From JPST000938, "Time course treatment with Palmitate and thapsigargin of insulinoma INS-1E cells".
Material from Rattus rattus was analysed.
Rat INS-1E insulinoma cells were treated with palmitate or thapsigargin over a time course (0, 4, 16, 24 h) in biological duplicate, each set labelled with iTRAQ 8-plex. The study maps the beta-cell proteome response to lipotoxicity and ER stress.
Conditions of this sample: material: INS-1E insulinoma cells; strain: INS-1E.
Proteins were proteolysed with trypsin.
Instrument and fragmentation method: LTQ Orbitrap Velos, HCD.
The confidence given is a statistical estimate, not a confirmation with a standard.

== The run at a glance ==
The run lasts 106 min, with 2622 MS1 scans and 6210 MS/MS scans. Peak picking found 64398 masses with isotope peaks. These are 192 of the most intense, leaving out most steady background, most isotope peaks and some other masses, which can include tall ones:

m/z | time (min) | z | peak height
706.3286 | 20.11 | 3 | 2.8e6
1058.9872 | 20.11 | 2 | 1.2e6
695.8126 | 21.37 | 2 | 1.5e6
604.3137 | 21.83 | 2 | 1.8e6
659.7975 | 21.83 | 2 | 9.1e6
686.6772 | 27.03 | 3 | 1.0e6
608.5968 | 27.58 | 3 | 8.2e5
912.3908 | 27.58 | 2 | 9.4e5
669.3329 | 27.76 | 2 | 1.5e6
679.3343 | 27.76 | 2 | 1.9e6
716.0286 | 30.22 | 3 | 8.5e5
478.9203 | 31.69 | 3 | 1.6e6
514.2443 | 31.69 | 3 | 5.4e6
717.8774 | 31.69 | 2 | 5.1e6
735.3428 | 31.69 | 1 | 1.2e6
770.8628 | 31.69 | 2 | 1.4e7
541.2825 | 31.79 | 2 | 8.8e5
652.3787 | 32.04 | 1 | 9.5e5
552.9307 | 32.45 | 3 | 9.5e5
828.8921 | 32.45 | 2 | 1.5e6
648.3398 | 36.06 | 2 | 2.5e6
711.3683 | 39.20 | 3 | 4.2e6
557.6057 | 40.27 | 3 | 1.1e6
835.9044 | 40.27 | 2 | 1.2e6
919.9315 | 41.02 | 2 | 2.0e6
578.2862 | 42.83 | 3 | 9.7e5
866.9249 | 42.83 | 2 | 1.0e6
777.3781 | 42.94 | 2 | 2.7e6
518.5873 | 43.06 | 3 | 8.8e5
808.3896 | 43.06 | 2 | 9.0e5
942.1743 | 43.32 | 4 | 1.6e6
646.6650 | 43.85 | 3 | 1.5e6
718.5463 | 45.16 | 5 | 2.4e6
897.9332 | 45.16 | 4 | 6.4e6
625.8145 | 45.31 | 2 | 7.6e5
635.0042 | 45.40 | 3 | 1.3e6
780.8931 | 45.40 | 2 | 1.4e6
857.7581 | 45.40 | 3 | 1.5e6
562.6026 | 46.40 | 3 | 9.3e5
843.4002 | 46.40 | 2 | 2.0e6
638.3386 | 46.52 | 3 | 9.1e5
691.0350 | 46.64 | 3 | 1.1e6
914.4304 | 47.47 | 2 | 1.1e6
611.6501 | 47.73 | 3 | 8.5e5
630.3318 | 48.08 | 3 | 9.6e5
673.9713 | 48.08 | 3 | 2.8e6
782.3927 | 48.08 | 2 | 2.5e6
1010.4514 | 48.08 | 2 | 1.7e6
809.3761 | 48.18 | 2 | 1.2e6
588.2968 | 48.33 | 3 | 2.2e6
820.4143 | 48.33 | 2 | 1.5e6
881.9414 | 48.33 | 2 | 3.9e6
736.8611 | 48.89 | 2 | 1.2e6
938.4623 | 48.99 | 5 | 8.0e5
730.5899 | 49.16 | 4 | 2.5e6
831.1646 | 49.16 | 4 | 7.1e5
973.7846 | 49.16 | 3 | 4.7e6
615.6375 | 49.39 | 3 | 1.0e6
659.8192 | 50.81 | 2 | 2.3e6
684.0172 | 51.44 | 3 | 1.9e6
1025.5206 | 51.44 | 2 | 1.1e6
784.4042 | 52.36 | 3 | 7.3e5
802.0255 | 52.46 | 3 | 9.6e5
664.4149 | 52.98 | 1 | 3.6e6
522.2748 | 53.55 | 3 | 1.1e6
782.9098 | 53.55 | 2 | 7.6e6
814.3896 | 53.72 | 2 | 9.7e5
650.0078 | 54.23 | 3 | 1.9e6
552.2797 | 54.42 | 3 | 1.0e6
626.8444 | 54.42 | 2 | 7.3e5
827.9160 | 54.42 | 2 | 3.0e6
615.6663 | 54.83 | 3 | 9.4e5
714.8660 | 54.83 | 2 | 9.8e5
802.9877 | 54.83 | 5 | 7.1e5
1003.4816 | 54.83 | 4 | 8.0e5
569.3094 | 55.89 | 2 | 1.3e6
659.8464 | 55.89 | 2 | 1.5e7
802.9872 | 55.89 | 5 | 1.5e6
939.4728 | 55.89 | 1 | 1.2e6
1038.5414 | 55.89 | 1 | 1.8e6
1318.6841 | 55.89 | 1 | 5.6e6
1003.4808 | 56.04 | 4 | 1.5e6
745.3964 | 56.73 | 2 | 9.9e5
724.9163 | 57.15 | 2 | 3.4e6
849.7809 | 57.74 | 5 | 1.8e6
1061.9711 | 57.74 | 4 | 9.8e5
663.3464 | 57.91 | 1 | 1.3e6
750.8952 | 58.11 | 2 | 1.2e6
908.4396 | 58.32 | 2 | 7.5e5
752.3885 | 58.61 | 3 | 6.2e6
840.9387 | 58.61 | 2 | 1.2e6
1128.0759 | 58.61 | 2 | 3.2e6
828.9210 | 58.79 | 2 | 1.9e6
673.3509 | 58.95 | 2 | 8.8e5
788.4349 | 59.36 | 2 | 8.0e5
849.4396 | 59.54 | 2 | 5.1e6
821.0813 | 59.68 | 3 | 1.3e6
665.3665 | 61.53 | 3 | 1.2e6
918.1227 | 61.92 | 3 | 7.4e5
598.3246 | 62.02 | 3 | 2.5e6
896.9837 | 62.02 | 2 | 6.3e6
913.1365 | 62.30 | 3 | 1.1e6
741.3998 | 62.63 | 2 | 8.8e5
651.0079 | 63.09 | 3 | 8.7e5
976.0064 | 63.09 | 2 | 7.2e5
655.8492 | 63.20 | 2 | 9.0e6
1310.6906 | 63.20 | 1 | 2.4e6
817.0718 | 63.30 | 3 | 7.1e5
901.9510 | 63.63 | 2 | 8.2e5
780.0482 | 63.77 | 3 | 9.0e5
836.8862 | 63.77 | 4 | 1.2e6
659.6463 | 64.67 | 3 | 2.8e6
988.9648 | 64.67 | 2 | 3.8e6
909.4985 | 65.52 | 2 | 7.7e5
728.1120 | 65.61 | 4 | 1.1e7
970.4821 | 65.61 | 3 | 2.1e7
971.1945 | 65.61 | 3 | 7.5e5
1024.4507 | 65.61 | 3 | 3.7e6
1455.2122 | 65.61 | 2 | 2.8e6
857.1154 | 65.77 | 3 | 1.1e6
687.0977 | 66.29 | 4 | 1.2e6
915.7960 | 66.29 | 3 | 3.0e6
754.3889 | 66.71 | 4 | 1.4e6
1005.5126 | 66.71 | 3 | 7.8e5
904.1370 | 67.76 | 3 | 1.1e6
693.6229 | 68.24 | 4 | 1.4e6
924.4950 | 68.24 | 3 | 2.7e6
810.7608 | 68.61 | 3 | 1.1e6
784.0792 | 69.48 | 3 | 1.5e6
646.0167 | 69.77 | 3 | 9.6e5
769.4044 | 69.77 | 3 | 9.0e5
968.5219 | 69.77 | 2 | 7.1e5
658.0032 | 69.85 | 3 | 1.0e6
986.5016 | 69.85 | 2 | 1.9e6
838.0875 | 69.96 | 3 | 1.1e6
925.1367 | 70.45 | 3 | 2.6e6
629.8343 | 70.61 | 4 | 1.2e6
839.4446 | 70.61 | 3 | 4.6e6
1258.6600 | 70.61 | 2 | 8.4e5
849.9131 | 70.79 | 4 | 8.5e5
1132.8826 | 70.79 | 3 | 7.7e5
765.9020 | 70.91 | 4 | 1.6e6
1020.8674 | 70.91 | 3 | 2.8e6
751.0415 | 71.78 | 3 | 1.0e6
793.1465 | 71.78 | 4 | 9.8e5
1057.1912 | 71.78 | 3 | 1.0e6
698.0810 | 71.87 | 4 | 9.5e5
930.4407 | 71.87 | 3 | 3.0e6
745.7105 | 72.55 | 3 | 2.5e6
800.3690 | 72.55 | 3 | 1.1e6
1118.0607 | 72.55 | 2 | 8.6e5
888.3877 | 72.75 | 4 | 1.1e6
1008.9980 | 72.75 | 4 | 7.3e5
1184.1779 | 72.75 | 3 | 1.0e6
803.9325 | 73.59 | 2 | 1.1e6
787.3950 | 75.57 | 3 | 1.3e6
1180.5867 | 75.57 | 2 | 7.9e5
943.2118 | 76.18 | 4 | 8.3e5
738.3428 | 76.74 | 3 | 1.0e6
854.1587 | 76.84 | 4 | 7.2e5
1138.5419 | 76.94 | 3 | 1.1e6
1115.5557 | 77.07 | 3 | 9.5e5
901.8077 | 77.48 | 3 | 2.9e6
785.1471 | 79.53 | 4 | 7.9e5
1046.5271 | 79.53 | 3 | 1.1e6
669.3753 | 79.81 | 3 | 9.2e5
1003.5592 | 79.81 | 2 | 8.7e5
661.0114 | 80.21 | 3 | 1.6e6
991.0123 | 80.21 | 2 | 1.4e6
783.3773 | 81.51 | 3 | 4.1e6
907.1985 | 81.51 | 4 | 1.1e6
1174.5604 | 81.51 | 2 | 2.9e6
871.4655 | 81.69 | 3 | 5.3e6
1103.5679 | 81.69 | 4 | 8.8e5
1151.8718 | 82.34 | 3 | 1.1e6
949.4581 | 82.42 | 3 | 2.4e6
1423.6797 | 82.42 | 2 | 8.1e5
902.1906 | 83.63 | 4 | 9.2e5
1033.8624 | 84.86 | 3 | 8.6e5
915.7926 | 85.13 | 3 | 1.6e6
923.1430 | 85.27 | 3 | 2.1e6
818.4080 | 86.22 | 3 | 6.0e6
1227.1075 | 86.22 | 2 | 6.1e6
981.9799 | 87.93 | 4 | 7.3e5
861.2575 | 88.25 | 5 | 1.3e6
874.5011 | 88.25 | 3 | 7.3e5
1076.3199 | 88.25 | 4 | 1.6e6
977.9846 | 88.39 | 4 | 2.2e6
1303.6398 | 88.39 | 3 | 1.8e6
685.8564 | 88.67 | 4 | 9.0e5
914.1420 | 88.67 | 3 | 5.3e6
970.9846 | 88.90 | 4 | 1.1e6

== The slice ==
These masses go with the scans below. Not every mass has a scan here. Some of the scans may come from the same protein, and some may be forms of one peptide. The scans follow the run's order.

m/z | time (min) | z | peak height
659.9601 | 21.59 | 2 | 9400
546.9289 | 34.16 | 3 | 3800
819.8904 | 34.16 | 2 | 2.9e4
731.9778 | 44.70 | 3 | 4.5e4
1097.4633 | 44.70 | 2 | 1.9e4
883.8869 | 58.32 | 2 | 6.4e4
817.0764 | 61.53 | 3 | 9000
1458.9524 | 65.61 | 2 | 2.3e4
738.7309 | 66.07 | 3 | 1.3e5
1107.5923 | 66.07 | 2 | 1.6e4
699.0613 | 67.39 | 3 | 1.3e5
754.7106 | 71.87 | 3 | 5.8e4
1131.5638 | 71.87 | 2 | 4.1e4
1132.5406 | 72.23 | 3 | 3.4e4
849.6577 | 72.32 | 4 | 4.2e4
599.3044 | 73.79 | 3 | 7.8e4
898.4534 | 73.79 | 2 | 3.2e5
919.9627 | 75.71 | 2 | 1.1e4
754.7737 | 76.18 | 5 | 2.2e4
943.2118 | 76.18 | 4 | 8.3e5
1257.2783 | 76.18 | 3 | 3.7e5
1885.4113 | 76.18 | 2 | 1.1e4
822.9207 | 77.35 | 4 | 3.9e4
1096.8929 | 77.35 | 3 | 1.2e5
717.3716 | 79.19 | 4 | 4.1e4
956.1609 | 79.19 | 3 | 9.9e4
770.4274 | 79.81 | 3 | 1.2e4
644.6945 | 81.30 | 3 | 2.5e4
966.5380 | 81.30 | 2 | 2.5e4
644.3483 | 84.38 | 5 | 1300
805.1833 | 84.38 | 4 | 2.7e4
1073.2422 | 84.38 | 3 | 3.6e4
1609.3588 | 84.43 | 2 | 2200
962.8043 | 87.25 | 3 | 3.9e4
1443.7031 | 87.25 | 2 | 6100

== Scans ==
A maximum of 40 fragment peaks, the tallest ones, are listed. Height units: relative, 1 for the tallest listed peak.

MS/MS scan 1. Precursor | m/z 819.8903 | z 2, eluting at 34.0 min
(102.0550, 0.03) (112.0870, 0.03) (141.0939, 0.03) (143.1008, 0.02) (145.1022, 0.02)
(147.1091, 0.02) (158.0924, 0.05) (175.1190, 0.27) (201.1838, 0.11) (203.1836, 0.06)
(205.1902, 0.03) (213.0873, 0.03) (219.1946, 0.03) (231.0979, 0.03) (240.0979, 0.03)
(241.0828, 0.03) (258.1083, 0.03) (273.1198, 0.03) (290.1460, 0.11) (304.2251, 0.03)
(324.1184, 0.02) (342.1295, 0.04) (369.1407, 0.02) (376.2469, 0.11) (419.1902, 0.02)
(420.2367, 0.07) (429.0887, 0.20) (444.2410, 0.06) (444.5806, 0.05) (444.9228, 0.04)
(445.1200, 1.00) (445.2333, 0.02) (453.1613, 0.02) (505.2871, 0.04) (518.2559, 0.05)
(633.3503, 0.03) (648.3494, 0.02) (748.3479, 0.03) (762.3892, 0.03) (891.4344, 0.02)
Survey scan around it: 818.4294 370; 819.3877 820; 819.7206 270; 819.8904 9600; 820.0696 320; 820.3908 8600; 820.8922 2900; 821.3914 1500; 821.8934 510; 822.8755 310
Assignment: (itraq8)-AEQEETEVEDR, probability 99%
Protein: Phosphatidylinositol 5-phosphate 4-kinase type-2 beta (Pip4k2b, O88377, Rattus norvegicus)
Fragment ions:
* 102.0550 = immonium E
* 112.0870 = immonium R-17
* 158.0924 = y1-17
* 175.1190 = y1
* 273.1198 = y2-17
* 290.1460 = y2
* 376.2469 = b1
* 419.1902 = y3
* 505.2871 = b2
* 518.2559 = y4
* 633.3503 = b3
* 748.3479 = y6
* 762.3892 = b4
* 891.4344 = b5

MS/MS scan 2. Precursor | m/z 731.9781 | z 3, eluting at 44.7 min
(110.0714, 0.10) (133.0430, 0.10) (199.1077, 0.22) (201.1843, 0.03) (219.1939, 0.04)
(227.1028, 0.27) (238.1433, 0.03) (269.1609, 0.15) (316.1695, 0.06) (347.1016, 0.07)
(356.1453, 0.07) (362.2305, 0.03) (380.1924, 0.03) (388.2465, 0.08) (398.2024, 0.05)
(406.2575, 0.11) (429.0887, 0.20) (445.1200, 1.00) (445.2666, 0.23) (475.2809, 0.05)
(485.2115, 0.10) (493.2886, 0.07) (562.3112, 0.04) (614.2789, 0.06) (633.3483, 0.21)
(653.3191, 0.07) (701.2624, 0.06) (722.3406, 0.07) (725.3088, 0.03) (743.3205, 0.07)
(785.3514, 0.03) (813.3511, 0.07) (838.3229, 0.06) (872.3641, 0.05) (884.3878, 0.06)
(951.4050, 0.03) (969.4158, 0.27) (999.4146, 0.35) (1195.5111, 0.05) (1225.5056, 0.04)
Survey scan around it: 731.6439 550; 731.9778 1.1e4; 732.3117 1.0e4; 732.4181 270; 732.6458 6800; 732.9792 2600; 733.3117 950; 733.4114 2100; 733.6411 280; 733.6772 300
Assignment: (itraq8)-TSC(cam)C(cam)ADPEPEESEEHL, probability 99%
Protein: Gem-interacting protein (Gmip, D3ZA46, Rattus norvegicus)
Fragment ions:
* 110.0714 = immonium H
* 133.0430 = immonium C(cam)
* 269.1609 = y2
* 347.1016 = int(C(cam)AD)
* 356.1453 = int(EPE)
* 380.1924 = y3-18
* 398.2024 = y3
* 406.2575 = b1
* 475.2809 = b2-18
* 485.2115 = y8^2
* 493.2886 = b2
* 614.2789 = y5
* 653.3191 = b3
* 701.2624 = int(PEESEE)
* 725.3088 = y6-18
* 743.3205 = y6
* 785.3514 = a4
* 813.3511 = b4
* 872.3641 = y7
* 884.3878 = b5
* 951.4050 = y8-18
* 969.4158 = y8
* 999.4146 = b6
* 1195.5111 = y10
* 1225.5056 = b8

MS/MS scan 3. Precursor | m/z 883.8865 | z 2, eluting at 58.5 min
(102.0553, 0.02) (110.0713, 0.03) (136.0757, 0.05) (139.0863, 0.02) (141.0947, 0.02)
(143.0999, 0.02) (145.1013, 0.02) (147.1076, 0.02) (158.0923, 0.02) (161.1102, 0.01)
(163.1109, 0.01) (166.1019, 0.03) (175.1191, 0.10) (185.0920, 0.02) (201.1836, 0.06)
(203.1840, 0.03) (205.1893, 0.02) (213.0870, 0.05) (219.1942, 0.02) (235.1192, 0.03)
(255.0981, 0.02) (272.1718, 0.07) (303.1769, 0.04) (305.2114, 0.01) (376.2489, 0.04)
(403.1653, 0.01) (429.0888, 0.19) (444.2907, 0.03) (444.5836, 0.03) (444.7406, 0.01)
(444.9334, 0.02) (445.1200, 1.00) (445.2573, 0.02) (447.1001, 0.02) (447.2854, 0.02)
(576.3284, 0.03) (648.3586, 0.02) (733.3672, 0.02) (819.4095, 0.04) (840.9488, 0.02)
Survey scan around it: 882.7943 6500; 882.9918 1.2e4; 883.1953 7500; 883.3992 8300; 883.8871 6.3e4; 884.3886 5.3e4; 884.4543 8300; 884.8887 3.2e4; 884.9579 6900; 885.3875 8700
Assignment: unassigned

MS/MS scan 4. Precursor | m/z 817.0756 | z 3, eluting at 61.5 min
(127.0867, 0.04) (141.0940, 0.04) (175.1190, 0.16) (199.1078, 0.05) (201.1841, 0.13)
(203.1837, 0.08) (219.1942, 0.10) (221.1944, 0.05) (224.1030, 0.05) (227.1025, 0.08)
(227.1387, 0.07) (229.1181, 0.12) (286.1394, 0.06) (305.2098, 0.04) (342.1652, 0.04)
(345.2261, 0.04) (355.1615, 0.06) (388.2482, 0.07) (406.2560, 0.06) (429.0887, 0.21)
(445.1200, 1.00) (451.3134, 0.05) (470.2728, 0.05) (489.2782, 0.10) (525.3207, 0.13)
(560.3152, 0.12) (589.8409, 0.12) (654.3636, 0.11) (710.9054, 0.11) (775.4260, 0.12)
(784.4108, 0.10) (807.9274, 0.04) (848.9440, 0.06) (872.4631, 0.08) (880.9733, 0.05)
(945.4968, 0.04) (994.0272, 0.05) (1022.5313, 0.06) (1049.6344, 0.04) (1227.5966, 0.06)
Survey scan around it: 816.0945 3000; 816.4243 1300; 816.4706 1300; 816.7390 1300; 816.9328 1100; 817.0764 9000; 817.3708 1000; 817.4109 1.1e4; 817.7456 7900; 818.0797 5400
Assignment: (ac)-ALDGPEQM(ox)ELEEGK(itraq8)AGSGLR, probability 99%
Protein: 26S proteasome regulatory subunit 8 (Psmc5, P62198, Rattus norvegicus)
Fragment ions:
* 175.1190 = y1
* 227.1387 = b2
* 286.1394 = int(LDG)
* 305.2098 = whole tag
* 342.1652 = b3
* 345.2261 = y3
* 355.1615 = int(PEQ)
* 489.2782 = y5
* 525.3207 = y8^2
* 560.3152 = y6
* 589.8409 = y9^2
* 654.3636 = y10^2
* 710.9054 = y11^2
* 775.4260 = y12^2
* 848.9440 = y13^2
* 1049.6344 = y8

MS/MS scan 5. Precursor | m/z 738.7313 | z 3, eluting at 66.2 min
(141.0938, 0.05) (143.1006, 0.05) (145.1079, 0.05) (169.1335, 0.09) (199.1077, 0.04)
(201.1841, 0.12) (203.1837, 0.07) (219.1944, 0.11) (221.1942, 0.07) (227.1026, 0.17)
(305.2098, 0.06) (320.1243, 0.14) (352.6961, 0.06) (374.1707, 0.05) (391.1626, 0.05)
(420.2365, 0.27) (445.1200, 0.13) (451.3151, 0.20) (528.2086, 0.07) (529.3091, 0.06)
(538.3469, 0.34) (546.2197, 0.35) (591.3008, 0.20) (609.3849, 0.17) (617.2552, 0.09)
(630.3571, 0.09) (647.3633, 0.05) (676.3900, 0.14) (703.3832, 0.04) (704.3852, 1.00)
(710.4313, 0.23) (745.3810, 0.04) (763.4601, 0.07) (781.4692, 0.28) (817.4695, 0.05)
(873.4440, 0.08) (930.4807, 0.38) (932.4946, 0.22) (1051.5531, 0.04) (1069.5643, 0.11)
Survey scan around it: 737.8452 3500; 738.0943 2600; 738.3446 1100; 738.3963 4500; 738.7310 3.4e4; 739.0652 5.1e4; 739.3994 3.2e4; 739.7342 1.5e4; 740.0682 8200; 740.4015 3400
Assignment: (itraq8)-N(deam)GNLPEFGDAIATASK(itraq8), probability 98%
Protein: Talin 1 (Tln1, G3V852, Rattus norvegicus)
Fragment ions:
* 199.1077 = int(PE-28)
* 227.1026 = int(PE)
* 305.2098 = whole tag
* 320.1243 = int(FGD)
* 374.1707 = int(PEF)
* 391.1626 = int(FGDA)
* 420.2365 = b1
* 451.3151 = y1
* 538.3469 = y2
* 546.2197 = int(PEFGD)
* 591.3008 = b3
* 609.3849 = y3
* 617.2552 = int(PEFGDA)
* 676.3900 = a4
* 704.3852 = b4
* 710.4313 = y4
* 763.4601 = y5-18
* 781.4692 = y5
* 930.4807 = b6

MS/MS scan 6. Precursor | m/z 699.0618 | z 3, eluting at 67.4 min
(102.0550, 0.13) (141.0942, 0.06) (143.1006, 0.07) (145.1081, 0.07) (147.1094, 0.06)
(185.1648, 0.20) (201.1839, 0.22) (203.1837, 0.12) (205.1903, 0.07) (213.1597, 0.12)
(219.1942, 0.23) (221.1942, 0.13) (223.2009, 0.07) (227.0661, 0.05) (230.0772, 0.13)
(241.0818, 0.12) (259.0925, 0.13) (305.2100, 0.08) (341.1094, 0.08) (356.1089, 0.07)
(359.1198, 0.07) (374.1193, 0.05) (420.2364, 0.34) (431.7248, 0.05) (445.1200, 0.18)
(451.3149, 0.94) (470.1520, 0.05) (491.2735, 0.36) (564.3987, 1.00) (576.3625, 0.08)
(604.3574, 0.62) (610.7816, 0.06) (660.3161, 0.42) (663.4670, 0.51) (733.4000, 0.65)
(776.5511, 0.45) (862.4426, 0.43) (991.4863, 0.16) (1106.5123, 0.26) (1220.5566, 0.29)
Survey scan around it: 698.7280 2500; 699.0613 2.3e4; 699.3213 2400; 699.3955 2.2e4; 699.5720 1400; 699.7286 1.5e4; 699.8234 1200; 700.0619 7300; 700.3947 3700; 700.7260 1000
Assignment: (itraq8)-DALEEEDNVLVLK(itraq8), probability 99%
Protein: Protein disulfide-isomerase (P4hb, P04785, Rattus norvegicus)
Fragment ions:
* 102.0550 = immonium E
* 185.1648 = int(VL-28)
* 213.1597 = int(VL)
* 230.0772 = int(DN)
* 241.0818 = int(EE-18)
* 259.0925 = int(EE)
* 305.2100 = whole tag
* 341.1094 = int(EDN-18)
* 356.1089 = int(EED-18)
* 359.1198 = int(EDN)
* 374.1193 = int(EED)
* 420.2364 = b1
* 451.3149 = y1
* 491.2735 = b2
* 564.3987 = y2
* 576.3625 = a3
* 604.3574 = b3
* 663.4670 = y3
* 733.4000 = b4
* 776.5511 = y4
* 862.4426 = b5
* 991.4863 = b6
* 1106.5123 = b7
* 1220.5566 = b8

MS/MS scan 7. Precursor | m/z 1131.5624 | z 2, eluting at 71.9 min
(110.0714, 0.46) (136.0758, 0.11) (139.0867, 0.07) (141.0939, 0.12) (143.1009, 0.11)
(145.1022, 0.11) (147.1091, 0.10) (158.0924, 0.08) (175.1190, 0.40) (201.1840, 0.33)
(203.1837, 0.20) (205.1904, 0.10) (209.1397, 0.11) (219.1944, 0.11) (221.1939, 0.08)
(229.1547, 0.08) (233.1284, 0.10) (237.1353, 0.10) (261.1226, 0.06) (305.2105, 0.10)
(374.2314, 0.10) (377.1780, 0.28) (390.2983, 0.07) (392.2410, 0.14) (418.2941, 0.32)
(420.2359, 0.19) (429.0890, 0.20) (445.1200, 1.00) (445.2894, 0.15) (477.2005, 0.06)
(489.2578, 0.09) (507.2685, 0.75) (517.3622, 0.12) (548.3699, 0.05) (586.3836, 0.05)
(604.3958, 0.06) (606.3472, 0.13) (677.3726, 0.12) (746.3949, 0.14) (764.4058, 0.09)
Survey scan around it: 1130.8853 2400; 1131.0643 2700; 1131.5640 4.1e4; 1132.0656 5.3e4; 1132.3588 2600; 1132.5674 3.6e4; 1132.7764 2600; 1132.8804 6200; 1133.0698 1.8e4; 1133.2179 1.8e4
Assignment: (itraq8)-SDVASLVAFGGTPYTDSDR, probability 90%
Protein: Kelch-like family member 26 (Klhl26, A0ABK0LIM8, Rattus norvegicus)
Fragment ions:
* 136.0758 = immonium Y
* 158.0924 = y1-17
* 175.1190 = y1
* 305.2105 = whole tag
* 377.1780 = y3
* 392.2410 = b1
* 477.2005 = int(PYTD)
* 489.2578 = b2-18
* 507.2685 = b2
* 606.3472 = b3
* 677.3726 = b4
* 746.3949 = b5-18
* 764.4058 = b5

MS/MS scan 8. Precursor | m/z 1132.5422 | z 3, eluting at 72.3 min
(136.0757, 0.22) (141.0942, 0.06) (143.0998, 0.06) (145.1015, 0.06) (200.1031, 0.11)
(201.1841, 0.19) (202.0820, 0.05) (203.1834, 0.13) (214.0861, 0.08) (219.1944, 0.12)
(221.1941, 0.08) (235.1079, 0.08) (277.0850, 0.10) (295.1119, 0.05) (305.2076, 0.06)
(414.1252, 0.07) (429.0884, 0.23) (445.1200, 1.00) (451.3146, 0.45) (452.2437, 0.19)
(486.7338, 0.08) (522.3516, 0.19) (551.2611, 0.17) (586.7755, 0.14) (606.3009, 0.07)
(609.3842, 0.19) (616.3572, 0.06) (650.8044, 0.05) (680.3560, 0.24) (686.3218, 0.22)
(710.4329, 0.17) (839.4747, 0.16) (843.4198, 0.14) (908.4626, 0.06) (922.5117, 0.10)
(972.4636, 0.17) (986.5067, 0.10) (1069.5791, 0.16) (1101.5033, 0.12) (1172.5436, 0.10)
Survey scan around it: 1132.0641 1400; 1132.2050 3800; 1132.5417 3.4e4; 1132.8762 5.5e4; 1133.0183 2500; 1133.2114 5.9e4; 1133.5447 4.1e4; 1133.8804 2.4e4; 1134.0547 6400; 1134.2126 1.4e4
Assignment: (itraq8)-M(ox)VEYEEAQAYADDNSLLFM(ox)ETSAK(itraq8), probability 99%
Protein: small monomeric GTPase (Rab5b, F7F3T1, Rattus norvegicus)
Fragment ions:
* 136.0757 = immonium Y
* 200.1031 = int(AQ)
* 202.0820 = int(NS)
* 235.1079 = int(AY)
* 277.0850 = int(M(ox)E)
* 295.1119 = int(FM(ox))
* 305.2076 = whole tag
* 451.3146 = y1
* 452.2437 = b1
* 522.3516 = y2
* 609.3842 = y3
* 616.3572 = b3-64
* 680.3560 = b3
* 710.4329 = y4
* 839.4747 = y5
* 843.4198 = b4
* 908.4626 = b5-64
* 922.5117 = y6-64
* 972.4636 = b5
* 986.5067 = y6
* 1069.5791 = y7-64
* 1101.5033 = b6
* 1172.5436 = b7

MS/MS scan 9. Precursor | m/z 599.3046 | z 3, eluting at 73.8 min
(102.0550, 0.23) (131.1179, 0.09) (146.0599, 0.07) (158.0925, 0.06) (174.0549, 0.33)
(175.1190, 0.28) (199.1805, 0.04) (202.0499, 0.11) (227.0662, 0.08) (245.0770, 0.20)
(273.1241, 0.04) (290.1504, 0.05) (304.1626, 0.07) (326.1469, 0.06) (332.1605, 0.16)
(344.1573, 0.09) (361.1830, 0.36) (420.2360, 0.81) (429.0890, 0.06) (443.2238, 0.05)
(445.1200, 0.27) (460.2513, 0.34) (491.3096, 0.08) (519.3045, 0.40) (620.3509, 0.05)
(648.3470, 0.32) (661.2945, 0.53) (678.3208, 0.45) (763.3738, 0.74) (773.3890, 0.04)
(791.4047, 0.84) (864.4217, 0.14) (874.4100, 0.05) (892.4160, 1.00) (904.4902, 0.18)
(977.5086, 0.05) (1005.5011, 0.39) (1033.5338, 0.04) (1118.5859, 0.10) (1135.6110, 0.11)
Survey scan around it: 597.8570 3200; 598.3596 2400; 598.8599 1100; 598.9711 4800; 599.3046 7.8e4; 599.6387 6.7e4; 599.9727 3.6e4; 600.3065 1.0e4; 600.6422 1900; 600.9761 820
Assignment: (itraq8)-DVEDEILW(diox)VGER, probability 90%
Protein: Spectrin beta chain (Sptbn1, A6JQC5, Rattus norvegicus)
Fragment ions:
* 102.0550 = immonium E
* 158.0925 = y1-17
* 175.1190 = y1
* 227.0662 = int(ED-18)
* 245.0770 = int(ED)
* 304.1626 = y2
* 332.1605 = int(LW(diox))
* 344.1573 = y3-17
* 361.1830 = y3
* 420.2360 = b1
* 443.2238 = y4-17
* 460.2513 = y4
* 491.3096 = a2
* 519.3045 = b2
* 620.3509 = a3
* 648.3470 = b3
* 661.2945 = y5-17
* 678.3208 = y5
* 763.3738 = b4
* 773.3890 = y6-18
* 791.4047 = y6
* 864.4217 = a5
* 874.4100 = b5-18
* 892.4160 = b5
* 904.4902 = y7
* 977.5086 = a6
* 1005.5011 = b6
* 1033.5338 = y8
* 1118.5859 = b7

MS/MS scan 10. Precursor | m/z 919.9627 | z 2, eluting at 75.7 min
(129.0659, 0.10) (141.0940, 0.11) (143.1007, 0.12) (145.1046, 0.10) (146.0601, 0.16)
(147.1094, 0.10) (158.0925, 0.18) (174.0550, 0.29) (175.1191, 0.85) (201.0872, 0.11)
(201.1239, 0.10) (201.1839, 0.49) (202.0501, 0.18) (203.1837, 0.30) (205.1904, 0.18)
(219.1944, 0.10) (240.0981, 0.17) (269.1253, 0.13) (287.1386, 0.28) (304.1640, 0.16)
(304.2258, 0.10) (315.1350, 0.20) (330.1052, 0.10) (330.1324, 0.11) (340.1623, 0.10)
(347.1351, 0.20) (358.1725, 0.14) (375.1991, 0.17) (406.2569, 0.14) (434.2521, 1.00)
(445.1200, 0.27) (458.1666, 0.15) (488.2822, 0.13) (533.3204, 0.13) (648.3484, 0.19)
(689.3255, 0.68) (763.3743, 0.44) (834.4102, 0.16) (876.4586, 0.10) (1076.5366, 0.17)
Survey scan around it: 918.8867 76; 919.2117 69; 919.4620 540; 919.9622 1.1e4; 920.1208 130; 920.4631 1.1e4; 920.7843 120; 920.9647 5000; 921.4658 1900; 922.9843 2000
Assignment: (itraq8)-EVDDLEQW(diox)IAER, probability 90%
Protein: Spectrin beta chain (Sptbn1, A6JQC5, Rattus norvegicus)
Fragment ions:
* 158.0925 = y1-17
* 175.1191 = y1
* 201.0872 = int(AE)
* 287.1386 = y2-17
* 304.1640 = y2
* 330.1324 = int(VDD)
* 347.1351 = int(QW(diox))
* 358.1725 = y3-17
* 375.1991 = y3
* 406.2569 = a1
* 434.2521 = b1
* 488.2822 = y4
* 533.3204 = b2
* 648.3484 = b3
* 689.3255 = y5-17
* 763.3743 = b4
* 834.4102 = y6
* 876.4586 = b5
* 1076.5366 = y8

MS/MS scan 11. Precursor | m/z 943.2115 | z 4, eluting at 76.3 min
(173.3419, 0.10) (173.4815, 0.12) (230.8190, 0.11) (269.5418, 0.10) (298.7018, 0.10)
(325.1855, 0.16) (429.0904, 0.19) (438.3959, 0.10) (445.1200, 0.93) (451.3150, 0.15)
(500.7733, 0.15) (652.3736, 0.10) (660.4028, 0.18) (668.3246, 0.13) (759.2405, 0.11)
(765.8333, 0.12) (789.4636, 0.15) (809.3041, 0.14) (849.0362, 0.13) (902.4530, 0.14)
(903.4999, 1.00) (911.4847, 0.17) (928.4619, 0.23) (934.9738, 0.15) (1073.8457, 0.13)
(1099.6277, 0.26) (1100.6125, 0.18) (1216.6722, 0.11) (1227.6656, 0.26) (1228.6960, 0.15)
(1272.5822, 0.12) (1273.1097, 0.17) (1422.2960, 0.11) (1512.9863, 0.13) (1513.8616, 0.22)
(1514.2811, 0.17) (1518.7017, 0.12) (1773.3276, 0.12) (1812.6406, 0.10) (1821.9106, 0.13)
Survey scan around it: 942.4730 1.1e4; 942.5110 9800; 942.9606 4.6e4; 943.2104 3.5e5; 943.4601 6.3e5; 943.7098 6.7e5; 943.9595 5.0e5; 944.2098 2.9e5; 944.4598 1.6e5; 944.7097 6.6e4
Assignment: (itraq8)-ELLENPVQPINDM(ox)SYFGC(cam)LDSVM(ox)ENSK(itraq8), probability 90%
Protein: Talin 1 (Tln1, G3V852, Rattus norvegicus)
Fragment ions:
* 325.1855 = int(PVQ)
* 451.3150 = y1
* 652.3736 = y3
* 660.4028 = b3
* 789.4636 = b4
* 903.4999 = b5
* 928.4619 = y5
* 1099.6277 = b7
* 1100.6125 = b7 M+1
* 1227.6656 = b8

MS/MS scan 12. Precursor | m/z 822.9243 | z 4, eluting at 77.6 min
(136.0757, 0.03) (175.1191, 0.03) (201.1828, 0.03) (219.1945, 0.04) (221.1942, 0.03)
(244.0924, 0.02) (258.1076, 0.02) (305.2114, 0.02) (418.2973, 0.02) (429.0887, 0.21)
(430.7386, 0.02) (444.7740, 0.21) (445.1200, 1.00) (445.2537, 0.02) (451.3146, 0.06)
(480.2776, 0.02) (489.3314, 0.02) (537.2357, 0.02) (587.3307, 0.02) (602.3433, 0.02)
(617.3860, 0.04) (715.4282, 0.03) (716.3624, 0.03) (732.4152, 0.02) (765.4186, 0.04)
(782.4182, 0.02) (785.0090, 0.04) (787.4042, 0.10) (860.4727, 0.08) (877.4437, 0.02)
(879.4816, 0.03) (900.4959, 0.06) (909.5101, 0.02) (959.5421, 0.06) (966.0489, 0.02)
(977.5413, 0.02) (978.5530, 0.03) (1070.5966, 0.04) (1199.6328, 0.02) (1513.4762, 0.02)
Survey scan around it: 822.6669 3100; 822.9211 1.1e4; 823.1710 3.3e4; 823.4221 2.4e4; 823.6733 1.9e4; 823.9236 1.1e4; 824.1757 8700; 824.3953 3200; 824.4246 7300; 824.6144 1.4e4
Assignment: (itraq8)-ALQDQVSSQSADAQEQVEGLLAENNALR, probability 90%
Protein: GRIP1-associated protein 1 (Gripap1, Q9JHZ4, Rattus norvegicus)
Fragment ions:
* 175.1191 = y1
* 258.1076 = int(ADA)
* 305.2114 = whole tag
* 489.3314 = b2
* 587.3307 = y5
* 617.3860 = b3
* 716.3624 = y6
* 732.4152 = b4
* 787.4042 = y7
* 860.4727 = b5
* 900.4959 = y8
* 959.5421 = b6
* 1070.5966 = y10
* 1199.6328 = y11

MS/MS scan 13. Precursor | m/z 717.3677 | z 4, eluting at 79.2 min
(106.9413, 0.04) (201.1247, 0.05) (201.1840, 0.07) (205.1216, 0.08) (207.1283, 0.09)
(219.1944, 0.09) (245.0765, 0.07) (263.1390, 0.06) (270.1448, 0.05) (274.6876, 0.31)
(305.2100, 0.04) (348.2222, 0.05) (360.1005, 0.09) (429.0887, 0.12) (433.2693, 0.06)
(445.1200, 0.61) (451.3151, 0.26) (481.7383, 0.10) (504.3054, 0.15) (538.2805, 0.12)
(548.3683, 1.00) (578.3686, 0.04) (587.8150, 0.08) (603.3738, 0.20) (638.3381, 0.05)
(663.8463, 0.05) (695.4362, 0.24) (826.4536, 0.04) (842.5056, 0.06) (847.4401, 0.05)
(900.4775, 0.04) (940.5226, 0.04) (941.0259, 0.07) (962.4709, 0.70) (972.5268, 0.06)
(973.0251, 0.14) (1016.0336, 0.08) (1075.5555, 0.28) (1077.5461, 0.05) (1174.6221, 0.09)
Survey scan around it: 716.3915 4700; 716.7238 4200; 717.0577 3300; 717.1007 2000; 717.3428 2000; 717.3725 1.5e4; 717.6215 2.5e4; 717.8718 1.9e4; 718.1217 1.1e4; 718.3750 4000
Assignment: (itraq8)-GAAVDEDIVTSVADEM(ox)TFFPK(itraq8), probability 99%
Protein: Torsin (Tor1b, A6JU10, Rattus norvegicus)
Fragment ions:
* 201.1247 = int(VT)
* 245.0765 = int(DE)
* 274.6876 = y2^2
* 305.2100 = whole tag
* 348.2222 = y3^2
* 360.1005 = int(DED)
* 433.2693 = b2
* 451.3151 = y1
* 504.3054 = b3
* 548.3683 = y2
* 603.3738 = b4
* 695.4362 = y3
* 842.5056 = y4
* 847.4401 = b6
* 962.4709 = b7
* 1075.5555 = b8
* 1174.6221 = b9

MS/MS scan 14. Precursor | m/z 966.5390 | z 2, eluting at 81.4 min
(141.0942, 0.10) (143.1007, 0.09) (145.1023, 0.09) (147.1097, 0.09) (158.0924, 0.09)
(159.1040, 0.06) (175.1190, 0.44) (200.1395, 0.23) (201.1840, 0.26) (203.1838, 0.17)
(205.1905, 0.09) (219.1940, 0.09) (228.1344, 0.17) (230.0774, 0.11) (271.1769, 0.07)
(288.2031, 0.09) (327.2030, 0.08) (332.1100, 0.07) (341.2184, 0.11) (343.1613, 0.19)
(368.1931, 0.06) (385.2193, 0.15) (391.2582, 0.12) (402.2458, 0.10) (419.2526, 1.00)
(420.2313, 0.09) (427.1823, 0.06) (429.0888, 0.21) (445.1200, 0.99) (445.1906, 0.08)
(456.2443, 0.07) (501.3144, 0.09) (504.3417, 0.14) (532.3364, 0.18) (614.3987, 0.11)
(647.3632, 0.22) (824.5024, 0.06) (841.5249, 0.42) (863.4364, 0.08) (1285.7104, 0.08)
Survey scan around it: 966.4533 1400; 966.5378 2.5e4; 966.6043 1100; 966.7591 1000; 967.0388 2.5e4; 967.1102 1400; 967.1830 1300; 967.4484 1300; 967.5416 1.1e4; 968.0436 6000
Assignment: (itraq8)-NLN(deam)SEIDNILVNLR, probability 98%
Protein: Trifunctional enzyme subunit alpha, mitochondrial (Hadha, Q64428, Rattus norvegicus)
Fragment ions:
* 158.0924 = y1-17
* 175.1190 = y1
* 200.1395 = int(NI-28)
* 228.1344 = int(NI)
* 230.0774 = int(DN)
* 271.1769 = y2-17
* 288.2031 = y2
* 327.2030 = int(LVN)
* 332.1100 = int(N(deam)SE)
* 341.2184 = int(NIL)
* 343.1613 = int(IDN)
* 385.2193 = y3-17
* 391.2582 = a1
* 402.2458 = y3
* 419.2526 = b1
* 445.1906 = int(LN(deam)SE)
* 456.2443 = int(IDNI)
* 501.3144 = y4
* 504.3417 = a2
* 532.3364 = b2
* 614.3987 = y5
* 647.3632 = b3
* 824.5024 = y7-17
* 841.5249 = y7
* 863.4364 = b5
* 1285.7104 = y11

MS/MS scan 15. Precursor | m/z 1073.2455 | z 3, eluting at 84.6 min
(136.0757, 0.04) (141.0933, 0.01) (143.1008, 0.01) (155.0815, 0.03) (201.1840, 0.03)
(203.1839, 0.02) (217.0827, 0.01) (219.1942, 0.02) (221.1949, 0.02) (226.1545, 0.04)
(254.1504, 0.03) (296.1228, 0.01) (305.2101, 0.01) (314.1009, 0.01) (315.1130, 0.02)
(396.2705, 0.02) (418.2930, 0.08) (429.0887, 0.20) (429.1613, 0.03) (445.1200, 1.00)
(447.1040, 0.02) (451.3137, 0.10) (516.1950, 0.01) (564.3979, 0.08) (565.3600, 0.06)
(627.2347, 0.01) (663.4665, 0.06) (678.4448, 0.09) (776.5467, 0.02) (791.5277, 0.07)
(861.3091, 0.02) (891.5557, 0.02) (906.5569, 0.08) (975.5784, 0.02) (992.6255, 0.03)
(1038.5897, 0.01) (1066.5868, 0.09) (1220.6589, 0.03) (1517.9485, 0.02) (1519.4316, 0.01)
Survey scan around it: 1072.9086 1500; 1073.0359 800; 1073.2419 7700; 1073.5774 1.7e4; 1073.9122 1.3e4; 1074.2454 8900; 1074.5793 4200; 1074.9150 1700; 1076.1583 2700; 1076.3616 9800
Assignment: (itraq8)-IFLIDC(cam)PGVVYPSEDSETDIVLK(itraq8), probability 99%
Protein: Nucleolar GTP-binding protein 2 (Gnl2, F7ENI9, Rattus norvegicus)
Fragment ions:
* 136.0757 = immonium Y
* 254.1504 = int(PGV)
* 305.2101 = whole tag
* 315.1130 = int(C(cam)PG)
* 418.2930 = b1
* 429.1613 = int(PSED)
* 451.3137 = y1
* 516.1950 = int(PSEDS)
* 564.3979 = y2
* 565.3600 = b2
* 663.4665 = y3
* 678.4448 = b3
* 776.5467 = y4
* 791.5277 = b4
* 906.5569 = b5
* 992.6255 = y6
* 1038.5897 = a6
* 1066.5868 = b6
* 1220.6589 = b8

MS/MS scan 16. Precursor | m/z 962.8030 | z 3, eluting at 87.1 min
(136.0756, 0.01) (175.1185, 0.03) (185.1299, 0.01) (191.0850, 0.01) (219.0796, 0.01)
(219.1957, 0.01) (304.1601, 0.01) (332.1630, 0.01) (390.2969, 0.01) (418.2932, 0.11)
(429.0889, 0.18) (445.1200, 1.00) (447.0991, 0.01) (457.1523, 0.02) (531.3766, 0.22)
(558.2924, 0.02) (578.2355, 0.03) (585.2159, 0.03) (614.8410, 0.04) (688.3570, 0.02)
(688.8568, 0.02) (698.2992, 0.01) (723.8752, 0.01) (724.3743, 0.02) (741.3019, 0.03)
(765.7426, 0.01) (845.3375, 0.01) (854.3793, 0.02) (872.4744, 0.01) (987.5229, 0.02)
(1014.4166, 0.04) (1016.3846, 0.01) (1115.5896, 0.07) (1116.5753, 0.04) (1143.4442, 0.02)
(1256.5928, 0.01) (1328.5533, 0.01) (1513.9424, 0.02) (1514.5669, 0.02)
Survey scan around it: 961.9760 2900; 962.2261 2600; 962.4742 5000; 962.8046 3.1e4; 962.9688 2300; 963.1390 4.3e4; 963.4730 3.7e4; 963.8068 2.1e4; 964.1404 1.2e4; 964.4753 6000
Assignment: (itraq8)-IIPDEDQLM(ox)AIALEC(cam)IYNC(cam)ER, probability 99%
Protein: NBAS subunit of NRZ tethering complex (Nbas, F1M0U5, Rattus norvegicus)
Fragment ions:
* 136.0756 = immonium Y
* 175.1185 = y1
* 304.1601 = y2
* 332.1630 = int(LM(ox)A)
* 390.2969 = a1
* 418.2932 = b1
* 457.1523 = int(PDED)
* 531.3766 = b2
* 578.2355 = y4
* 585.2159 = int(PDEDQ)
* 698.2992 = int(PDEDQL)
* 741.3019 = y5
* 854.3793 = y6
* 987.5229 = b6
* 1014.4166 = y7
* 1115.5896 = b7
* 1116.5753 = b7 M+1
* 1143.4442 = y8

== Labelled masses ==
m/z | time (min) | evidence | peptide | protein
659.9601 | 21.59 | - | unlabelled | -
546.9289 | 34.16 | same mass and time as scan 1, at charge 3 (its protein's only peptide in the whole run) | (itraq8)-AEQEETEVEDR | Pip4k2b (rests on one peptide)
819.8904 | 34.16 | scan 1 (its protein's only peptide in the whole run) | (itraq8)-AEQEETEVEDR | Pip4k2b (rests on one peptide)
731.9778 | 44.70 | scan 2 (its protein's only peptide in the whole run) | (itraq8)-TSC(cam)C(cam)ADPEPEESEEHL | Gmip (rests on one peptide)
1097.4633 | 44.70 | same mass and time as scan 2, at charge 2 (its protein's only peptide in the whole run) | (itraq8)-TSC(cam)C(cam)ADPEPEESEEHL | Gmip (rests on one peptide)
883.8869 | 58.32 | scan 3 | unlabelled | -
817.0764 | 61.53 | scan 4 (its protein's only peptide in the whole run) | (ac)-ALDGPEQM(ox)ELEEGK(itraq8)AGSGLR | Psmc5 (rests on one peptide)
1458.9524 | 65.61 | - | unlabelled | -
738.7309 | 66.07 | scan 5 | (itraq8)-N(deam)GNLPEFGDAIATASK(itraq8) | Tln1
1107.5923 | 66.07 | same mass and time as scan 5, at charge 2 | (itraq8)-N(deam)GNLPEFGDAIATASK(itraq8) | Tln1
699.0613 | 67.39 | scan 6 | (itraq8)-DALEEEDNVLVLK(itraq8) | P4hb
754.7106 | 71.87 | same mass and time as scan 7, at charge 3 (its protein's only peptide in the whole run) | (itraq8)-SDVASLVAFGGTPYTDSDR | Klhl26 (rests on one peptide)
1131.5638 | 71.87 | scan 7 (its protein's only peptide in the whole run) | (itraq8)-SDVASLVAFGGTPYTDSDR | Klhl26 (rests on one peptide)
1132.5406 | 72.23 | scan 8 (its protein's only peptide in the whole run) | (itraq8)-M(ox)VEYEEAQAYADDNSLLFM(ox)ETSAK(itraq8) | Rab5b (rests on one peptide)
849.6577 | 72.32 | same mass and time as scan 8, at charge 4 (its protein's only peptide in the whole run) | (itraq8)-M(ox)VEYEEAQAYADDNSLLFM(ox)ETSAK(itraq8) | Rab5b (rests on one peptide)
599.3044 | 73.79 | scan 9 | (itraq8)-DVEDEILW(diox)VGER | Sptbn1
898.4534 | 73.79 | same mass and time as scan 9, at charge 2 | (itraq8)-DVEDEILW(diox)VGER | Sptbn1
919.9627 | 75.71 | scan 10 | (itraq8)-EVDDLEQW(diox)IAER | Sptbn1
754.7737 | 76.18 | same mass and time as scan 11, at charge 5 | (itraq8)-ELLENPVQPINDM(ox)SYFGC(cam)LDSVM(ox)ENSK(itraq8) | Tln1
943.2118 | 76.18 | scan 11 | (itraq8)-ELLENPVQPINDM(ox)SYFGC(cam)LDSVM(ox)ENSK(itraq8) | Tln1
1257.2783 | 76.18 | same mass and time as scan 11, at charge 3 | (itraq8)-ELLENPVQPINDM(ox)SYFGC(cam)LDSVM(ox)ENSK(itraq8) | Tln1
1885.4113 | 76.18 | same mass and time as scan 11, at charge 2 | (itraq8)-ELLENPVQPINDM(ox)SYFGC(cam)LDSVM(ox)ENSK(itraq8) | Tln1
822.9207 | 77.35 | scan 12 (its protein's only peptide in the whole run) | (itraq8)-ALQDQVSSQSADAQEQVEGLLAENNALR | Gripap1 (rests on one peptide)
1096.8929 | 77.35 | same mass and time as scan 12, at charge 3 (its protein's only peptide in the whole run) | (itraq8)-ALQDQVSSQSADAQEQVEGLLAENNALR | Gripap1 (rests on one peptide)
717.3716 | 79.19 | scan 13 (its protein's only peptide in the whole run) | (itraq8)-GAAVDEDIVTSVADEM(ox)TFFPK(itraq8) | Tor1b (rests on one peptide)
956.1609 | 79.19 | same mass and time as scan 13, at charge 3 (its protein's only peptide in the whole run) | (itraq8)-GAAVDEDIVTSVADEM(ox)TFFPK(itraq8) | Tor1b (rests on one peptide)
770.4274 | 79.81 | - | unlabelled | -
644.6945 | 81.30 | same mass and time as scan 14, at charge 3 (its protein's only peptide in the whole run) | (itraq8)-NLN(deam)SEIDNILVNLR | Hadha (rests on one peptide)
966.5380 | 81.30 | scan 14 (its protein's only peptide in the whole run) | (itraq8)-NLN(deam)SEIDNILVNLR | Hadha (rests on one peptide)
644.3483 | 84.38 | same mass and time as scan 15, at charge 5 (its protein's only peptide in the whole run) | (itraq8)-IFLIDC(cam)PGVVYPSEDSETDIVLK(itraq8) | Gnl2 (rests on one peptide)
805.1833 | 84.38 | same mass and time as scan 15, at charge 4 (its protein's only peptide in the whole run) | (itraq8)-IFLIDC(cam)PGVVYPSEDSETDIVLK(itraq8) | Gnl2 (rests on one peptide)
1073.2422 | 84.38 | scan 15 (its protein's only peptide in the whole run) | (itraq8)-IFLIDC(cam)PGVVYPSEDSETDIVLK(itraq8) | Gnl2 (rests on one peptide)
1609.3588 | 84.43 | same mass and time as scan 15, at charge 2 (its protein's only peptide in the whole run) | (itraq8)-IFLIDC(cam)PGVVYPSEDSETDIVLK(itraq8) | Gnl2 (rests on one peptide)
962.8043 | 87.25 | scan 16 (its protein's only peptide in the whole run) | (itraq8)-IIPDEDQLM(ox)AIALEC(cam)IYNC(cam)ER | Nbas (rests on one peptide)
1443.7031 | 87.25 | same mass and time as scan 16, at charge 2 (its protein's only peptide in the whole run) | (itraq8)-IIPDEDQLM(ox)AIALEC(cam)IYNC(cam)ER | Nbas (rests on one peptide)

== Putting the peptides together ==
- Scans 5 and 11: 2 peptides of Talin 1 (Tln1, G3V852, Rattus norvegicus). These scans cover residues 1424-1450 and 1465-1480 of its 2590 residues.
- Scans 9 and 10: 2 peptides of Spectrin beta chain (Sptbn1, A6JQC5, Rattus norvegicus). These scans cover residues 1493-1504 and 1706-1717 of its 2363 residues.